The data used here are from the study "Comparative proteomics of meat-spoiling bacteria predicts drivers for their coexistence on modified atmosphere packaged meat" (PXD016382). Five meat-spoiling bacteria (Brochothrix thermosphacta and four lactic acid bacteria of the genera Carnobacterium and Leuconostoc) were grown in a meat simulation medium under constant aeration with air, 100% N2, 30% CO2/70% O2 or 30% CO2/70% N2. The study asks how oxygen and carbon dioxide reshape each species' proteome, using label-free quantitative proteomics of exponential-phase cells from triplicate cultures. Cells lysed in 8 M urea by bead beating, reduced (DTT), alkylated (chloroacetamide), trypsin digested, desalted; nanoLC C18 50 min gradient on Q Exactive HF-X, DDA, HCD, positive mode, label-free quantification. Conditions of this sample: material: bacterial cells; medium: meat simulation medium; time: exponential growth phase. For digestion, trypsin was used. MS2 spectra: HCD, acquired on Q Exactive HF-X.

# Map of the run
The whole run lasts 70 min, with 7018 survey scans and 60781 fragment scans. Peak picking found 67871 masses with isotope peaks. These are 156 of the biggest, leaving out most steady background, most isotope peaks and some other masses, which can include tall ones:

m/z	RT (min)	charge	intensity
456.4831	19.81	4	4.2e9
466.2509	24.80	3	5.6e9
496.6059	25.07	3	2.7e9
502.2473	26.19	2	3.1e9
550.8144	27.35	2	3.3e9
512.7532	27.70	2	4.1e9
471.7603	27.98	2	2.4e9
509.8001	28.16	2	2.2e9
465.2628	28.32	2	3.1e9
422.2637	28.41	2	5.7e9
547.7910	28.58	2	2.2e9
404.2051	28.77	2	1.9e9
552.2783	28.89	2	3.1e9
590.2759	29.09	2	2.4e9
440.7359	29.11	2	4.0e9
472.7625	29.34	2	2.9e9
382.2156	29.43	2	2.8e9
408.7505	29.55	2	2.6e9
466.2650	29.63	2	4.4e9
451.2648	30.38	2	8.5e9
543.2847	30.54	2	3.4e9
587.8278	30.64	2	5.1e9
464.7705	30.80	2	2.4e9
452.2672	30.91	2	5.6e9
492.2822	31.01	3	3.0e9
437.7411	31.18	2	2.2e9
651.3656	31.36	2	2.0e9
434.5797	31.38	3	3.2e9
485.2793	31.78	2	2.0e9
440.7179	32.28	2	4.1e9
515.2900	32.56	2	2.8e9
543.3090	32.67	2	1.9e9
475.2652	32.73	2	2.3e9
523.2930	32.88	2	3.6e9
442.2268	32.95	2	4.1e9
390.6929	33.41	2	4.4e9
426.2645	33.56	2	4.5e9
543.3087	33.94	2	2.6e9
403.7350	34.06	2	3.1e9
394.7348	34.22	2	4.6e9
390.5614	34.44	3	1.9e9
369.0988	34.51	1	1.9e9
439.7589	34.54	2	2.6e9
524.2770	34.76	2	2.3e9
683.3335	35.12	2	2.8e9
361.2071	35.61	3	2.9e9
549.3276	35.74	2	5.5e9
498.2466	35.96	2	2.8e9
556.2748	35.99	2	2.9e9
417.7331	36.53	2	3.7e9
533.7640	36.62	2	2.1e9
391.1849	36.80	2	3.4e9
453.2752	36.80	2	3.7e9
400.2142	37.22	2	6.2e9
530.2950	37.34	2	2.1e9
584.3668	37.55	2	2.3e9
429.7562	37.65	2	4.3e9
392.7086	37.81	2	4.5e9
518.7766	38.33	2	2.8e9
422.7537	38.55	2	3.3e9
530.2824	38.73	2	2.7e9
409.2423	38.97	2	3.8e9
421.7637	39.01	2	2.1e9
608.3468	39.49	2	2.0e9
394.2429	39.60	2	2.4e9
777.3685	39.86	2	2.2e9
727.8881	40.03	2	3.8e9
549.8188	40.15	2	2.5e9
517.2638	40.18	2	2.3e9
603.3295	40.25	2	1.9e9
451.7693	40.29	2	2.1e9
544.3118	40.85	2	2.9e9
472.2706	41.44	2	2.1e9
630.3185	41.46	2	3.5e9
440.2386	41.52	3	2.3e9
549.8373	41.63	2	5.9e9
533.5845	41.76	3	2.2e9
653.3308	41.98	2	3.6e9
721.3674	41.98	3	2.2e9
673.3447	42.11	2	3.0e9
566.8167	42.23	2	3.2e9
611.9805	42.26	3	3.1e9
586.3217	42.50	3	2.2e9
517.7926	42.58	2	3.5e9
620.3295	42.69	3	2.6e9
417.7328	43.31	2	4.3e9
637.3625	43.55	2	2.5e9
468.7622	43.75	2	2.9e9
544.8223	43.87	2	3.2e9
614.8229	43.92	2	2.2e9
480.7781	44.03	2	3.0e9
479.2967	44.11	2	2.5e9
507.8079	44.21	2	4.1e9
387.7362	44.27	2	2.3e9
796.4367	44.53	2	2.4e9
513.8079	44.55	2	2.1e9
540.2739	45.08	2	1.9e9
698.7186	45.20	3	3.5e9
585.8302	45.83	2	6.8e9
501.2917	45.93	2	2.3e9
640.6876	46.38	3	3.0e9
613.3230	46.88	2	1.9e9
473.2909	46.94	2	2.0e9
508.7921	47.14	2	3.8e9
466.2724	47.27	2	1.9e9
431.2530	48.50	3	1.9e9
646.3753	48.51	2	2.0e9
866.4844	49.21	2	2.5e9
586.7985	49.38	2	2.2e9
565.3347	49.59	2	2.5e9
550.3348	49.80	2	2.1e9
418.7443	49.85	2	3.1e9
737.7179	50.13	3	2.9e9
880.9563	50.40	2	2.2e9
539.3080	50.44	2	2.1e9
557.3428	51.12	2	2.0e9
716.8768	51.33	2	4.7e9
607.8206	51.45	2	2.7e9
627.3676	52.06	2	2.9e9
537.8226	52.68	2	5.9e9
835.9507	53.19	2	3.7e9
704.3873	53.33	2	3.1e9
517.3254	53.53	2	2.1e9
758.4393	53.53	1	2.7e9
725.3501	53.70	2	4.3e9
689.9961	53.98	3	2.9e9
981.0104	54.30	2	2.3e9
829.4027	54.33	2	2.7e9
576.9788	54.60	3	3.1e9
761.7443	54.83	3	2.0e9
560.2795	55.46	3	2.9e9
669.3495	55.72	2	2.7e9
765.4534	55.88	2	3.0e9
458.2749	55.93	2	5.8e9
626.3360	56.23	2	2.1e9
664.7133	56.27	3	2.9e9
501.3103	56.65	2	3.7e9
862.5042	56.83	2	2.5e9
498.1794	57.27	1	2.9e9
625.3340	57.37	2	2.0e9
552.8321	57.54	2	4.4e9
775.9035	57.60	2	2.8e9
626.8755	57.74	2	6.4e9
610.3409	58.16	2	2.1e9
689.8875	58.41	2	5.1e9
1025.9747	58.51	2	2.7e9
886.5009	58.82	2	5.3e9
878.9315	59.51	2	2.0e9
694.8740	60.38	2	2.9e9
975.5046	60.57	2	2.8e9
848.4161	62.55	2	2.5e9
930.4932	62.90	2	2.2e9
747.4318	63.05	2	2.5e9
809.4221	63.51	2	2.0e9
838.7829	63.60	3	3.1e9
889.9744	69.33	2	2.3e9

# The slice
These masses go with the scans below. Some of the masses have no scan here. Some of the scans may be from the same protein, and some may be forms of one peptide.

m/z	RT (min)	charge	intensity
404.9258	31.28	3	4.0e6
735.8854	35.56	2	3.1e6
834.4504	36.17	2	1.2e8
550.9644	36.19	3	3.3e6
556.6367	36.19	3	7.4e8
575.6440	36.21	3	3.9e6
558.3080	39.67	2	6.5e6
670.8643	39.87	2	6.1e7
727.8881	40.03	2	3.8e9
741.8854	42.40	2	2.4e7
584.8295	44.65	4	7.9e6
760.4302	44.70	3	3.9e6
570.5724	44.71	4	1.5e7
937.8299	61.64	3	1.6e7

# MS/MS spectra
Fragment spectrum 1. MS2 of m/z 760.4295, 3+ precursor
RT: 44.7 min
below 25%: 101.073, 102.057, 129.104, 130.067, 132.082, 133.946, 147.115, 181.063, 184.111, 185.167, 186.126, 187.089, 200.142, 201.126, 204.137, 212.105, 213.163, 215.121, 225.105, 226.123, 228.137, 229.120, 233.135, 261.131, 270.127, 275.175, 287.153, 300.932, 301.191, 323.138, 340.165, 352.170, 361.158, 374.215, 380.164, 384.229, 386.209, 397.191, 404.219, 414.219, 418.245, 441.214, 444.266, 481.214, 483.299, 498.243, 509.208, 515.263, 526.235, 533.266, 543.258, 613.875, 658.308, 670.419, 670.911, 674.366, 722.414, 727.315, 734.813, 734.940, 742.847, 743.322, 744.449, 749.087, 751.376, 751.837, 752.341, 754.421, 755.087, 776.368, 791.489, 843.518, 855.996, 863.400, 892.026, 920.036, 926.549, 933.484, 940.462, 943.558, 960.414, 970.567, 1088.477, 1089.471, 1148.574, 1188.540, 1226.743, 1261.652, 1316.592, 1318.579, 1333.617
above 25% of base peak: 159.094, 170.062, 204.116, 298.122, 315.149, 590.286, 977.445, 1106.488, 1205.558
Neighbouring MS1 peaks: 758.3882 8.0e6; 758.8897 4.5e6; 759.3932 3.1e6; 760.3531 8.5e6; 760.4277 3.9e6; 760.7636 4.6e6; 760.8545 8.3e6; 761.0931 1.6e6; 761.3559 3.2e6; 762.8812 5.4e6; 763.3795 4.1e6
Top candidate: NPQTGAEIEIPASKVPAFKPGK, probability 90%
From: DNA-binding protein HU (KII88_07705, A0AB35G0M5)
Assignments: 204.137 is y(2), 744.449 is y(7), 301.191 is y(3), 129.104 is y(1)-H2O, 613.875 is y(12)++, 1226.743 is y(12), 147.115 is y(1), 970.567 is y(19)++, 722.414 is y(21)+++, 920.036 is y(18)++, 101.073 is imm Q, 340.165 is b(3), 212.105 is b(2), 184.111 is a(2), 670.419 is y(13)++, 323.138 is b(3)-NH3, 441.214 is b(4), 843.518 is y(8), 102.057 is imm E, 791.489 is y(15)++, 481.214 is b(5)-NH3, 855.996 is y(16)++, 186.126 is y(2)-H2O, 498.243 is b(5), 734.940 is y(14)++, 754.421 is precursor-H2O+++
Another precursor seems to contribute: WQVENSWGEEAGK [z=2] - 275.175 is y(3), 315.149 is b(2), 404.219 is y(4), 414.219 is b(3), 533.266 is y(5), 590.286 is y(6), 776.368 is y(7), 863.400 is y(8), 977.445 is y(9), 1106.488 is y(10), 1205.558 is y(11), 1333.617 is y(12)

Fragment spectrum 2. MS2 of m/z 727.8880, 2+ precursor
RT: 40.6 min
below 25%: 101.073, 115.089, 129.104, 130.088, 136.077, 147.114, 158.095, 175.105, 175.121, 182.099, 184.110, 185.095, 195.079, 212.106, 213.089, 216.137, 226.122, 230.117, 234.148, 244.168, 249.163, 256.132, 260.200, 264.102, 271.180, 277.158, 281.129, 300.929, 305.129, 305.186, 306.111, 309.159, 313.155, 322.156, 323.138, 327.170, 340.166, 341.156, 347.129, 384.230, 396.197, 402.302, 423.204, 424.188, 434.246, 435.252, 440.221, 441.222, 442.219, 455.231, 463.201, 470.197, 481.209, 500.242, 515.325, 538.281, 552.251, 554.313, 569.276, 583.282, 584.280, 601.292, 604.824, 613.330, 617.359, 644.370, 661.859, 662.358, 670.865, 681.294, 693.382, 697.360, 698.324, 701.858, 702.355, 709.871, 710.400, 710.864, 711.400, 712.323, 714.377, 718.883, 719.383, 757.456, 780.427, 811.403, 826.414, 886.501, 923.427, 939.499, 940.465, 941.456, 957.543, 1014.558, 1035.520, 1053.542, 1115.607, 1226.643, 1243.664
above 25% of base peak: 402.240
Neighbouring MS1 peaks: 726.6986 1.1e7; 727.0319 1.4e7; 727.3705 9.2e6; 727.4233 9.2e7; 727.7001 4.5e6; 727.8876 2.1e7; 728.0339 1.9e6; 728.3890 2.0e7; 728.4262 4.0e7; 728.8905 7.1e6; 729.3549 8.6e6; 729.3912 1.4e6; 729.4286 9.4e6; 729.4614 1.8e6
Relative to scan 1, the neutral mass is about 824.51 Da lighter. Shared peaks include scan 1's b(2), b(3) and y(1). Moved by the same mass: scan 1's y(12) to 402.240 (y(4) here).
Top candidate: NPQTGAEIEIPASK, probability 99%
From: DNA-binding protein HU (KII88_07705, A0AB35G0M5)
Assignments: 402.240 is y(4), 1014.558 is y(10), 1115.607 is y(11), 670.865 is y(13)++, 340.166 is b(3), 101.073 is imm Q, 515.325 is y(5), 226.122 is internal PQ, 234.148 is y(2), 323.138 is b(3)-NH3, 886.501 is y(8), 644.370 is y(6), 662.358 is y(13)-NH3++, 757.456 is y(7), 613.330 is y(12)-H2O++, 719.383 is precursor-H2O++ isotope, 212.106 is b(2), 184.110 is a(2), 322.156 is b(3)-H2O, 424.188 is b(4)-NH3, 957.543 is y(9), 195.079 is b(2)-NH3, 718.883 is precursor-H2O++, 481.209 is b(5)-NH3, 147.114 is y(1), 384.230 is y(4)-H2O, 129.104 is y(1)-H2O, 327.170 is internal PQT, 661.859 is y(13)-H2O++, 216.137 is y(2)-H2O, 256.132 is internal PAS, 305.186 is y(3), 698.324 is b(7), 1053.542 is b(10), 423.204 is b(4)-H2O, 230.117 is internal QT, 569.276 is b(6), 552.251 is b(6)-NH3, 1243.664 is y(12), 681.294 is b(7)-NH3, 811.403 is b(8), 1035.520 is b(10)-H2O, 1226.643 is y(12)-NH3, 130.088 is y(1)-NH3, 923.427 is b(9)-NH3, 309.159 is internal PQT-H2O, 455.231 is internal PQTGA

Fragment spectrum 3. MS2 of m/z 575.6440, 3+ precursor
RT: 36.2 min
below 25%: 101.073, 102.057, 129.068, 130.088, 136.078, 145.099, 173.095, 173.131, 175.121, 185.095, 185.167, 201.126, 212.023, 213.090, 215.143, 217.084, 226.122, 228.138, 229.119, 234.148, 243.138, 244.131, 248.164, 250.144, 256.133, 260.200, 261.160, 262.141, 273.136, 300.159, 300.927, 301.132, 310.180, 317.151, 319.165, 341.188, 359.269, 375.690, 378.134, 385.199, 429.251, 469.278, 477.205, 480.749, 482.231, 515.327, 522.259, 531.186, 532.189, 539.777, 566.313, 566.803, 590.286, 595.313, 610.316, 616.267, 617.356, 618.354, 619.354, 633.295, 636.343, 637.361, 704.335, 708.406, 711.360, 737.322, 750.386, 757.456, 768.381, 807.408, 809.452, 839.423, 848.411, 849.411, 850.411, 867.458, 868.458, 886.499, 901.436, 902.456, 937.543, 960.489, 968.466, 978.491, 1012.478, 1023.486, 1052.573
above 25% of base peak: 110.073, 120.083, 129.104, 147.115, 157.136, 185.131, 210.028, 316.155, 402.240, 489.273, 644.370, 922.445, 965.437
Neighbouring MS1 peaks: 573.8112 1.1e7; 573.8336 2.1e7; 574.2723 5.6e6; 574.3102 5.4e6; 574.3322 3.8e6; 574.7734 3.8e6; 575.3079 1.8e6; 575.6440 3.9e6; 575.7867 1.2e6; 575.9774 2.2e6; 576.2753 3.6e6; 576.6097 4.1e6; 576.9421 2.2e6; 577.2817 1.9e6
Relative to scan 2, the neutral mass is about 270.15 Da heavier. Shared peaks include scan 2's y(1), y(2), y(4), y(5), y(6), y(7) and y(8). Moved by the same mass: that scan's b(3) to 610.316 (b(5) here), b(6) to 839.423 (b(8) here), b(7) to 968.466 (b(9) here).
Top candidate: [Carbamidomethyl]-GRNPQTGAEIEIPASK, probability 60%
From: DNA-binding protein HU (KII88_07705, A0AB35G0M5), if the peptide is right
Assignments: 402.240 is y(4), 129.104 is y(1)-H2O, 147.115 is y(1), 644.370 is y(6), 130.088 is y(1)-NH3, 385.199 is b(3), 757.456 is y(7), 968.466 is b(9), 515.327 is y(5), 610.316 is b(5), 101.073 is imm Q, 375.690 is b(7)-H2O++, 234.148 is y(2), 839.423 is b(8), 102.057 is imm E, 768.381 is b(7), 886.499 is y(8), 711.360 is b(6)

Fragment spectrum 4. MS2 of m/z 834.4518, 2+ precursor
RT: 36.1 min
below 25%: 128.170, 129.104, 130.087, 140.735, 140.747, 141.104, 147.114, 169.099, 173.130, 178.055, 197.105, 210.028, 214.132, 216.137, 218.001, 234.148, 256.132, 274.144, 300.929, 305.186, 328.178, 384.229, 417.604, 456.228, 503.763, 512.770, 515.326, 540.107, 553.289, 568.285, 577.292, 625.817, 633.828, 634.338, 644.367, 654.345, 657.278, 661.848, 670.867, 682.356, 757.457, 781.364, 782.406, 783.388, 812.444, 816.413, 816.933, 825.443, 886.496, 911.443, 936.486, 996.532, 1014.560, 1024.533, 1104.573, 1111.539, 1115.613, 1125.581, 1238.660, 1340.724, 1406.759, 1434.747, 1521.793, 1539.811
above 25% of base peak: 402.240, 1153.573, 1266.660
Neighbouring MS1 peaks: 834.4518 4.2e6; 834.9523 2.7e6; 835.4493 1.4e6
Against scan 2, this peptide measures about 213.13 Da heavier. Recurring here: scan 2's y(4), y(5), y(6), y(7), y(8), y(10), y(11) and y(13)++. Shifted by that mass: that scan's b(3) to 553.289 (b(5) here), b(6) to 782.406 (b(8) here), b(7) to 911.443 (b(9) here), b(8) to 1024.533 (b(10) here), b(10) to 1266.660 (b(12) here).
Top candidate: GRNPQTGAEIEIPASK, probability 99%
From: DNA-binding protein HU (KII88_07705, A0AB35G0M5)
Assignments: 402.240 is y(4), 1266.660 is b(12), 1153.573 is b(11), 234.148 is y(2), 515.326 is y(5), 1238.660 is a(12), 577.292 is b(11)++, 825.443 is precursor-H2O++, 911.443 is b(9), 256.132 is internal PAS, 384.229 is y(4)-H2O, 129.104 is y(1)-H2O, 1434.747 is b(14), 147.114 is y(1), 216.137 is y(2)-H2O, 512.770 is b(10)++, 328.178 is b(3), 1024.533 is b(10), 644.367 is y(6), 169.099 is internal PA, 456.228 is b(9)++, 633.828 is b(12)++, 782.406 is b(8), 553.289 is b(5), 1521.793 is b(15), 757.457 is y(7), 568.285 is b(11)-H2O++, 214.132 is b(2), 305.186 is y(3), 1340.724 is y(13), 670.867 is y(13)++, 682.356 is b(13)++, 654.345 is b(6), 130.087 is y(1)-NH3, 1014.560 is y(10), 197.105 is b(2)-NH3, 503.763 is b(10)-H2O++, 1115.613 is y(11), 1125.581 is a(11), 886.496 is y(8), 141.104 is internal PA-CO, 996.532 is y(10)-H2O, 661.848 is y(13)-H2O++, 1406.759 is a(14)

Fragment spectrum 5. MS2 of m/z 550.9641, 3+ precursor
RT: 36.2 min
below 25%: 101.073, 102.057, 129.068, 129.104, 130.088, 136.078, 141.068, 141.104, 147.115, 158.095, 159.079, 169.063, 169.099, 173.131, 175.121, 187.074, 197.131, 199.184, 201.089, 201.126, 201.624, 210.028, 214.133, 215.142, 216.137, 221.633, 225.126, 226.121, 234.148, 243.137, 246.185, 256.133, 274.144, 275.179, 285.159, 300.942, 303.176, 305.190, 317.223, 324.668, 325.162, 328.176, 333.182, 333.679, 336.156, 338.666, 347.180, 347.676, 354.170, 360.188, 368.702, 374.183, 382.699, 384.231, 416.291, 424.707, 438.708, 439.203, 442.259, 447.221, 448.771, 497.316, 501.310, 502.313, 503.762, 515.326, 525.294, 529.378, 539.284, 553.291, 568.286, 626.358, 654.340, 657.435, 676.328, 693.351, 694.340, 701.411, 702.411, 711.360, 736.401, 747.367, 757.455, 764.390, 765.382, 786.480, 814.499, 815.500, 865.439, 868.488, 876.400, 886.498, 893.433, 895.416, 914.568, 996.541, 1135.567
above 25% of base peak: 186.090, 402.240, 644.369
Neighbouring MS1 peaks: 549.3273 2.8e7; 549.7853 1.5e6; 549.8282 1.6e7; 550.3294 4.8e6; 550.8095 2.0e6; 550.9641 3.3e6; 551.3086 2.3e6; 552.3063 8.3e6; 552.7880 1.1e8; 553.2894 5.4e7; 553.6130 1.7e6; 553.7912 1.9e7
Top candidate: no reliable match

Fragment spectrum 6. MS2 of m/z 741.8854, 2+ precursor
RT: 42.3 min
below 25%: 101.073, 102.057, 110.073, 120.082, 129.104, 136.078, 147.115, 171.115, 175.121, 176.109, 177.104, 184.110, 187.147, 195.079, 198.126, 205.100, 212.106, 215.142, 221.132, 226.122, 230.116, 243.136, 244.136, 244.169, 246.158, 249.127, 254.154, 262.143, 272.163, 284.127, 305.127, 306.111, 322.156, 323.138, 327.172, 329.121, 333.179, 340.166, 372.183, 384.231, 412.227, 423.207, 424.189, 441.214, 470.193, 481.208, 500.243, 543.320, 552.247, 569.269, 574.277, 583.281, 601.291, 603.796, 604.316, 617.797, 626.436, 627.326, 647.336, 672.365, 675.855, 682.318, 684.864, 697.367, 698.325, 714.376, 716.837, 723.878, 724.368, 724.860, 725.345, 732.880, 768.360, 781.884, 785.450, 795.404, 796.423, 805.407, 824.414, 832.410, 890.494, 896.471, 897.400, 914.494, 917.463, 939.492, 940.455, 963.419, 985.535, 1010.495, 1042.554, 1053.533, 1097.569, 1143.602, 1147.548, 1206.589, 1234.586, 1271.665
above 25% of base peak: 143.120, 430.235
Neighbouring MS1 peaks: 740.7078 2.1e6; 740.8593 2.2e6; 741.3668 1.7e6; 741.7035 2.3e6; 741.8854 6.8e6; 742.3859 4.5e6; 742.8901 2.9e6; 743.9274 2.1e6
Compared with scan 2, this peptide measures about 27.99 Da heavier. The peaks in common include that scan's b(2), b(3), b(6), b(7), b(10) and y(1). Shifted by that mass: scan 2's y(2) to 262.143, y(3) to 333.179, y(4) to 430.235, y(5) to 543.320, y(6) to 672.365.
Top candidate: NPQTGAEIEIPAS[Formyl]K, probability 90%
From: DNA-binding protein HU (KII88_07705, A0AB35G0M5)
Assignments: 430.235 is y(4), 1143.602 is y(11), 1042.554 is y(10), 684.864 is y(13)++, 340.166 is b(3), 101.073 is imm Q, 226.122 is internal PQ, 543.320 is y(5), 323.138 is b(3)-NH3, 672.365 is y(6), 914.494 is y(8), 212.106 is b(2), 785.450 is y(7), 184.110 is a(2), 262.143 is y(2), 441.214 is b(4), 732.880 is precursor-H2O++, 215.142 is internal EI-CO, 243.136 is internal EI, 195.079 is b(2)-NH3, 627.326 is y(12)-H2O++, 322.156 is b(3)-H2O, 985.535 is y(9), 424.189 is b(4)-NH3, 675.855 is y(13)-H2O++, 327.172 is internal PQT, 129.104 is y(1)-H2O, 147.115 is y(1), 940.455 is b(9), 284.127 is internal PAS[Formyl], 481.208 is b(5)-NH3, 372.183 is internal EIE, 1271.665 is y(12), 244.136 is y(2)-H2O, 230.116 is internal QT, 552.247 is b(6)-NH3, 423.207 is b(4)-H2O, 198.126 is internal PQ-CO, 1053.533 is b(10), 698.325 is b(7), 333.179 is y(3), 412.227 is y(4)-H2O, 102.057 is imm E, 569.269 is b(6)

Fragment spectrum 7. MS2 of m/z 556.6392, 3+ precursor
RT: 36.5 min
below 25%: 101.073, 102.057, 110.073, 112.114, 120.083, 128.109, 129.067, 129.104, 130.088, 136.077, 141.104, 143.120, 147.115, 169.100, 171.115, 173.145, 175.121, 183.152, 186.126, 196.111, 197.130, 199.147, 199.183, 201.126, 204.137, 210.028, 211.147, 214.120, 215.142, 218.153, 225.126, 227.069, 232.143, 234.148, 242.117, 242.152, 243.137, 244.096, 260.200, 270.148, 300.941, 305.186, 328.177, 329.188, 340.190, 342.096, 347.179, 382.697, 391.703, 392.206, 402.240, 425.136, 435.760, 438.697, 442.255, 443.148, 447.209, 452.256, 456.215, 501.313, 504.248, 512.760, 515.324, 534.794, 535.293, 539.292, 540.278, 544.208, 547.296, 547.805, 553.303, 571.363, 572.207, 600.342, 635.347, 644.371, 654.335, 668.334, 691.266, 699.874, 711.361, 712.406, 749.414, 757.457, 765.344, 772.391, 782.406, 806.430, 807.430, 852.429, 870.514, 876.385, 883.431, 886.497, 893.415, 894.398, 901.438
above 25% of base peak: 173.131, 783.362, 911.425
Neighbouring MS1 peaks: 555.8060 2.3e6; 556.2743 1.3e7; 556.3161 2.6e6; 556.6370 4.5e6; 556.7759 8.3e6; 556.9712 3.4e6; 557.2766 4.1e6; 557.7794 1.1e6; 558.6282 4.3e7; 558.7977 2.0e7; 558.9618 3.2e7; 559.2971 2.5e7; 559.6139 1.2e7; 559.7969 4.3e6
The same neutral mass as scan 4, at another charge and at about the same time. Shared peaks include scan 4's y(1), y(2), y(3), y(4), y(5), y(6), y(7) and y(8).
Top candidate: GRNPQTGAEIEIPASK, probability 90%
From: DNA-binding protein HU (KII88_07705, A0AB35G0M5)
Assignments: 305.186 is y(3), 101.073 is imm Q, 402.240 is y(4), 129.104 is y(1)-H2O, 147.115 is y(1), 644.371 is y(6), 757.457 is y(7), 515.324 is y(5), 130.088 is y(1)-NH3, 102.057 is imm E, 782.406 is b(8), 234.148 is y(2), 711.361 is b(7), 328.177 is b(3), 886.497 is y(8), 382.697 is b(8)-H2O++, 347.179 is b(7)-H2O++, 654.335 is b(6), 504.248 is b(10)-NH3++, 340.190 is internal EIP, 391.703 is b(8)++
Another precursor seems to contribute: SLQDDTFTGK [z=2] - 201.126 is b(2), 204.137 is y(2), 329.188 is b(3), 452.256 is y(4), 553.303 is y(5), 668.334 is y(6), 783.362 is y(7), 911.425 is y(8)

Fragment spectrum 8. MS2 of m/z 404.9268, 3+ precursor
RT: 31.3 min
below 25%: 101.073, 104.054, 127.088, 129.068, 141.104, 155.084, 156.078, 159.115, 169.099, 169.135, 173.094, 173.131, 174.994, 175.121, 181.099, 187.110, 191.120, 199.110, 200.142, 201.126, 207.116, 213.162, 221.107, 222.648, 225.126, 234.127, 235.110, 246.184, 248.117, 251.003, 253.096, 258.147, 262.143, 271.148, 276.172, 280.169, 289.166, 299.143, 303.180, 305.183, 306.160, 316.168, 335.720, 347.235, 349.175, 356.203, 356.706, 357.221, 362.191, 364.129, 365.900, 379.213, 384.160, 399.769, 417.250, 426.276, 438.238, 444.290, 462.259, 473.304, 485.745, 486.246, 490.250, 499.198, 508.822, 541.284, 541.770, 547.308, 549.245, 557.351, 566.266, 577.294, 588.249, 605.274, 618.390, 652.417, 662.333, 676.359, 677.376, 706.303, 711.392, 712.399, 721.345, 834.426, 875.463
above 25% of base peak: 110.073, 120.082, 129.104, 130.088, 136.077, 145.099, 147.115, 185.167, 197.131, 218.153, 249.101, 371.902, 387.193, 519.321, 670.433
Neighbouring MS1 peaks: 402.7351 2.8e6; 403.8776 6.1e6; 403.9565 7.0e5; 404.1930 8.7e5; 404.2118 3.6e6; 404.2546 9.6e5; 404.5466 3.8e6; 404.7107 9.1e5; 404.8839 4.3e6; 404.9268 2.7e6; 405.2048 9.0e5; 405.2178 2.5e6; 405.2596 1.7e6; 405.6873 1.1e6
Top candidate: VPAFKPGK[Carbamidomethyl]ALK, probability 65%
From: DNA-binding protein HU (KII88_07705, A0AB35G0M5), if the peptide is right
Assignments: 129.104 is y(1)-H2O, 371.902 is y(10)+++, 147.115 is y(1), 670.433 is y(6), 197.131 is b(2), 120.082 is imm F, 130.088 is y(1)-NH3, 557.351 is y(10)++, 508.822 is y(9)++, 473.304 is y(8)++, 399.769 is y(7)++, 335.720 is y(6)++, 169.135 is a(2)

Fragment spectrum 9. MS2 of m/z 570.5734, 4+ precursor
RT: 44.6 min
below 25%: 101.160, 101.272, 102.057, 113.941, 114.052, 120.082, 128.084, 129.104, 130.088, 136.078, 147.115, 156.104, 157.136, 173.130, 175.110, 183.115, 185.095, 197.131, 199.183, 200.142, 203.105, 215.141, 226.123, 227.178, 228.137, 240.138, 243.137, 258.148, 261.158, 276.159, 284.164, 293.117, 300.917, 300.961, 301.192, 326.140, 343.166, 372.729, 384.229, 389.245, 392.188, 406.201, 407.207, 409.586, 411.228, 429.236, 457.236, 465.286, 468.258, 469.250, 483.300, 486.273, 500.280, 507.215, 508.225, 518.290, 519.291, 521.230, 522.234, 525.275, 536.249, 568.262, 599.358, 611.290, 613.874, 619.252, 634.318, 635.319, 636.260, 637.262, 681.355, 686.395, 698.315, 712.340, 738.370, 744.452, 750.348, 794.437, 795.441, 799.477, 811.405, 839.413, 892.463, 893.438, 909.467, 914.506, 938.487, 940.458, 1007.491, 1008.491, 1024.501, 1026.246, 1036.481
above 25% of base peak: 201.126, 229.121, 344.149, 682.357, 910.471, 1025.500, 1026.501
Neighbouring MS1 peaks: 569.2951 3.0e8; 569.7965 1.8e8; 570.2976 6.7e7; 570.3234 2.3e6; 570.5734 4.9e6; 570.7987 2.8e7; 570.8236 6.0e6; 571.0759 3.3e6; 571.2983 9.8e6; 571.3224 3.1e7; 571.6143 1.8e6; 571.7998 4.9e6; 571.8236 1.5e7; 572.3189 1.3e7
The same neutral mass as scan 1, at another charge and at about the same time. The peaks in common include that scan's y(1), y(3), y(7) and y(12)++.
Top candidate: NPQTGAEIEIPASKVPAFKPGK, probability 90%
From: DNA-binding protein HU (KII88_07705, A0AB35G0M5)
Assignments: 147.115 is y(1), 613.874 is y(12)++, 284.164 is y(3)-NH3, 744.452 is y(7), 130.088 is y(1)-NH3, 129.104 is y(1)-H2O, 409.586 is y(12)+++, 698.315 is b(7), 301.192 is y(3), 811.405 is b(8), 102.057 is imm E, 940.458 is b(9), 372.729 is y(7)++, 120.082 is imm F
Another precursor seems to contribute: IDDLYEIEK [z=2] - 229.121 is b(2), 276.159 is y(2), 344.149 is b(3), 389.245 is y(3), 457.236 is b(4), 518.290 is y(4), 681.355 is y(5), 794.437 is y(6), 909.467 is y(7), 1024.501 is y(8)

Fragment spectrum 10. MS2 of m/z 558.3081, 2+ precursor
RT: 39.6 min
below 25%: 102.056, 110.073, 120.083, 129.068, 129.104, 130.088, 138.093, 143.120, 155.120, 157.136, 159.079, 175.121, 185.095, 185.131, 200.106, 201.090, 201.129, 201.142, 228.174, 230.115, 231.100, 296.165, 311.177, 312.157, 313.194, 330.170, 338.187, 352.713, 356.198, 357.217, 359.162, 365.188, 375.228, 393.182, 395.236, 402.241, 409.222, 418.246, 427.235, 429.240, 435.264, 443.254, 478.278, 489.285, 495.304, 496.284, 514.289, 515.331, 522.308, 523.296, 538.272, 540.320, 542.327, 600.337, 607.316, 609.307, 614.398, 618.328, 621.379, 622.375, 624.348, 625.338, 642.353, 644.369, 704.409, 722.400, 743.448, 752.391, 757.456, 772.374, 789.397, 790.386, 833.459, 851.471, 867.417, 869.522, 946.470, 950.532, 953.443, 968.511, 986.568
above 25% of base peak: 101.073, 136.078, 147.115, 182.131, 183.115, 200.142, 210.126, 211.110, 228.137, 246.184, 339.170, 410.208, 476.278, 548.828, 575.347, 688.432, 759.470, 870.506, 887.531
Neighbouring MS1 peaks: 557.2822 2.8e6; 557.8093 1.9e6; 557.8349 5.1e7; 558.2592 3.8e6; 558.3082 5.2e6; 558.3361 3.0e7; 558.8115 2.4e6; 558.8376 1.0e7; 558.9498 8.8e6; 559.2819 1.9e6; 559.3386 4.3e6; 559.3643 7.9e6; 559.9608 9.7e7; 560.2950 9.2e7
Compared with scan 2, the neutral mass is about 339.16 Da lighter. Shared peaks include that scan's y(1), y(4), y(5), y(6) and y(7). Shifted by that mass: scan 2's b(6) to 230.115 (b(3) here), b(7) to 359.162 (b(4) here).
Top candidate: TGAEIEIPASK, probability 80%
From: DNA-binding protein HU (KII88_07705, A0AB35G0M5), if the peptide is right
Assignments: 147.115 is y(1), 129.104 is y(1)-H2O, 402.241 is y(4), 130.088 is y(1)-NH3, 159.079 is b(2), 102.056 is imm E, 515.331 is y(5), 757.456 is y(7), 230.115 is b(3), 644.369 is y(6), 359.162 is b(4)

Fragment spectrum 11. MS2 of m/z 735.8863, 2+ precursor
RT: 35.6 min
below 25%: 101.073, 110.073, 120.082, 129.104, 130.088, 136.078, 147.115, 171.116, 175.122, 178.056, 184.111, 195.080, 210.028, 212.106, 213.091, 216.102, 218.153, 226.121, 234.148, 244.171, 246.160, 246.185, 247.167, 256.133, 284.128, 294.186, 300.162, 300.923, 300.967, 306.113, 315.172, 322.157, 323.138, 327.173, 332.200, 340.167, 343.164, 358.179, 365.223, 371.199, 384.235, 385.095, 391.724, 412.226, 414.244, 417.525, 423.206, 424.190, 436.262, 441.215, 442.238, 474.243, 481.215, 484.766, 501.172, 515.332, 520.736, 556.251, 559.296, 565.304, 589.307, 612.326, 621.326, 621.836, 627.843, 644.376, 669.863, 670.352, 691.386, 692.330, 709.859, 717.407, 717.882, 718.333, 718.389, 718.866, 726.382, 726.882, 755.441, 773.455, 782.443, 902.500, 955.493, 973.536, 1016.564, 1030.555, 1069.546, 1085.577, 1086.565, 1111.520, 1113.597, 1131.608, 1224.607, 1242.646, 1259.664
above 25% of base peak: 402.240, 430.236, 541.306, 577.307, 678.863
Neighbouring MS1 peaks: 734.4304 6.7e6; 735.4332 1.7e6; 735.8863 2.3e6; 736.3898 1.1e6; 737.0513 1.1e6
Top candidate: unknown

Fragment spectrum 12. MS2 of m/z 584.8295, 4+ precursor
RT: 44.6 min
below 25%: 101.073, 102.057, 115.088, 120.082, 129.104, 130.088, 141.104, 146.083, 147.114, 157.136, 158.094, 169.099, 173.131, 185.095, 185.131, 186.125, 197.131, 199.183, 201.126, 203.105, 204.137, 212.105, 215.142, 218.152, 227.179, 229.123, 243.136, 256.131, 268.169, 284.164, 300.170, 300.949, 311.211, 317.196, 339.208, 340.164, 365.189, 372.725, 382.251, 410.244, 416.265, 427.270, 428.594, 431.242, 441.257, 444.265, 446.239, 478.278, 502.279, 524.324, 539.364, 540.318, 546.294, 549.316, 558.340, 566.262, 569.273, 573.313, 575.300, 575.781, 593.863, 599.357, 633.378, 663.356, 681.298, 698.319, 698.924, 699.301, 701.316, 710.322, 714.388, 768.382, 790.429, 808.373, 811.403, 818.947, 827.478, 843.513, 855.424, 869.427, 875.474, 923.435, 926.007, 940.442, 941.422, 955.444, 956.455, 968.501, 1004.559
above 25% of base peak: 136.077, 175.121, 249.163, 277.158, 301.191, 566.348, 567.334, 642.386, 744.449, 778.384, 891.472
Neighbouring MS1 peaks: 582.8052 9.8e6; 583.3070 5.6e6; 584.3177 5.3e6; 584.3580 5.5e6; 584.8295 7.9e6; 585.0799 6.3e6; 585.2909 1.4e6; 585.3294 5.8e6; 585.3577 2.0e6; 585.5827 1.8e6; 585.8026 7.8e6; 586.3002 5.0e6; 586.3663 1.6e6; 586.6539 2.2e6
Against scan 1, this peptide measures about 57.02 Da heavier. The peaks in common include that scan's b(2), b(3), y(1), y(2), y(3), y(7) and y(8). Shifted by that mass, divided by the ion's charge: scan 1's y(12)++ to 642.386, y(13)++ to 698.924.
Top candidate: NPQTGAEIEIPASK[Carbamidomethyl]VPAFKPGK, probability 70%
From: DNA-binding protein HU (KII88_07705, A0AB35G0M5), if the peptide is right
Assignments: 642.386 is y(12)++, 301.191 is y(3), 744.449 is y(7), 698.319 is b(7), 428.594 is y(12)+++, 540.318 is internal PASK[Carbamidomethyl]V, 129.104 is y(1)-H2O, 940.442 is b(9), 268.169 is internal VPA, 102.057 is imm E, 811.403 is b(8), 147.114 is y(1), 120.082 is imm F, 256.131 is internal PAS, 215.142 is y(4)++, 212.105 is b(2), 444.265 is internal PAFK, 372.725 is y(7)++, 186.125 is y(2)-H2O, 284.164 is y(3)-NH3, 698.924 is y(13)++, 130.088 is y(1)-NH3, 101.073 is imm Q, 593.863 is y(11)++, 843.513 is y(8), 923.435 is b(9)-NH3, 569.273 is b(6), 340.164 is b(3), 633.378 is y(12)-H2O++, 558.340 is y(10)++, 681.298 is b(7)-NH3, 382.251 is internal K[Carbamidomethyl]VP, 204.137 is y(2)

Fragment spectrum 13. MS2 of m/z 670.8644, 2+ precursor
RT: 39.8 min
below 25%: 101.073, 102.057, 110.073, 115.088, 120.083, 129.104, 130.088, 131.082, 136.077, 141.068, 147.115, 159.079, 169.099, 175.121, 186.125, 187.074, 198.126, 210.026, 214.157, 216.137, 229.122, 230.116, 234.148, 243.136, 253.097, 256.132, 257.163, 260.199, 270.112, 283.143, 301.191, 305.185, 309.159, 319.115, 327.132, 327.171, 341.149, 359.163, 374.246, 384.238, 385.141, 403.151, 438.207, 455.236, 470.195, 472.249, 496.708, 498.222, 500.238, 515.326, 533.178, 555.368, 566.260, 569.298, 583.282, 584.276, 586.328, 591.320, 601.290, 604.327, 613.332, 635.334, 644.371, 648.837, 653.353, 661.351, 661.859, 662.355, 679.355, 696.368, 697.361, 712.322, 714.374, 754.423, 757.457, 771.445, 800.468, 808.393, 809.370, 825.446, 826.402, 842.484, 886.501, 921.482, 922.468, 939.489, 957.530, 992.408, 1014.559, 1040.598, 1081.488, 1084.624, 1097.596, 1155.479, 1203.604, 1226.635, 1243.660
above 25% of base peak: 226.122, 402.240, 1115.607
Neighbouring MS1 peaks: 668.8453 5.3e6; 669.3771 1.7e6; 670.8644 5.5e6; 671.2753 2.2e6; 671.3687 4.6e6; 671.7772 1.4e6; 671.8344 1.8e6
Compared with scan 2, the neutral mass is about 114.05 Da lighter. Shared peaks include scan 2's y(5), y(6), y(7), y(8), y(9), y(10), y(11) and y(12). Shifted by that mass: scan 2's b(3) to 226.122 (b(2) here), b(7) to 584.276 (b(6) here), b(8) to 697.361 (b(7) here), b(10) to 939.489 (b(9) here).
Top candidate: PQTGAEIEIPASK, probability 99%
From: DNA-binding protein HU (KII88_07705, A0AB35G0M5)
Assignments: 402.240 is y(4), 226.122 is b(2), 1115.607 is y(11), 662.355 is precursor-NH3++, 661.859 is precursor-H2O++, 129.104 is y(1)-H2O, 327.171 is b(3), 198.126 is a(2), 147.115 is y(1), 1014.559 is y(10), 234.148 is y(2), 515.326 is y(5), 644.371 is y(6), 613.332 is y(12)-H2O++, 826.402 is b(8), 886.501 is y(8), 757.457 is y(7), 584.276 is b(6), 939.489 is b(9), 130.088 is y(1)-NH3, 159.079 is internal TG, 256.132 is internal PAS, 697.361 is b(7), 305.185 is y(3), 566.260 is b(6)-H2O, 808.393 is b(8)-H2O, 101.073 is imm Q, 921.482 is b(9)-H2O, 216.137 is y(2)-H2O, 230.116 is internal QT, 922.468 is b(9)-NH3, 957.530 is y(9), 102.057 is imm E, 1226.635 is y(12)-NH3, 169.099 is internal PA, 1243.660 is y(12), 141.068 is internal TG-H2O, 1097.596 is y(11)-H2O, 679.355 is b(7)-H2O, 359.163 is internal TGAE, 243.136 is internal EI, 131.082 is internal TG-CO, 438.207 is b(5)-NH3, 309.159 is b(3)-H2O

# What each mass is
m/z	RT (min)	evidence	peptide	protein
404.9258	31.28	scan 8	VPAFKPGK[Carbamidomethyl]ALK (uncertain)	DNA-binding protein HU (A0AB35G0M5), if the peptide is right
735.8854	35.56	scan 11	not assigned	-
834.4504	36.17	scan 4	GRNPQTGAEIEIPASK	DNA-binding protein HU (A0AB35G0M5)
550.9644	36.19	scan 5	not assigned	-
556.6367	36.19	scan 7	GRNPQTGAEIEIPASK	DNA-binding protein HU (A0AB35G0M5)
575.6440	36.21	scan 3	[Carbamidomethyl]-GRNPQTGAEIEIPASK (uncertain)	DNA-binding protein HU (A0AB35G0M5), if the peptide is right
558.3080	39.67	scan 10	TGAEIEIPASK (uncertain)	DNA-binding protein HU (A0AB35G0M5), if the peptide is right
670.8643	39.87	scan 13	PQTGAEIEIPASK	DNA-binding protein HU (A0AB35G0M5)
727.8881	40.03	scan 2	NPQTGAEIEIPASK	DNA-binding protein HU (A0AB35G0M5)
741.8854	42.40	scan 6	NPQTGAEIEIPAS[Formyl]K	DNA-binding protein HU (A0AB35G0M5)
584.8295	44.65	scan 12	NPQTGAEIEIPASK[Carbamidomethyl]VPAFKPGK (uncertain)	DNA-binding protein HU (A0AB35G0M5), if the peptide is right
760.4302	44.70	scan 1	NPQTGAEIEIPASKVPAFKPGK	DNA-binding protein HU (A0AB35G0M5)
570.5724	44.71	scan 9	NPQTGAEIEIPASKVPAFKPGK	DNA-binding protein HU (A0AB35G0M5)
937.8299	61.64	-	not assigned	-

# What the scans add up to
- Scans 1, 2, 4, 6, 7, 9 and 13: 4 peptides of DNA-binding protein HU (KII88_07705, A0AB35G0M5). These scans cover residues 61-84 of its 91 residues. Scans 3, 8, 10 and 12 may belong here too.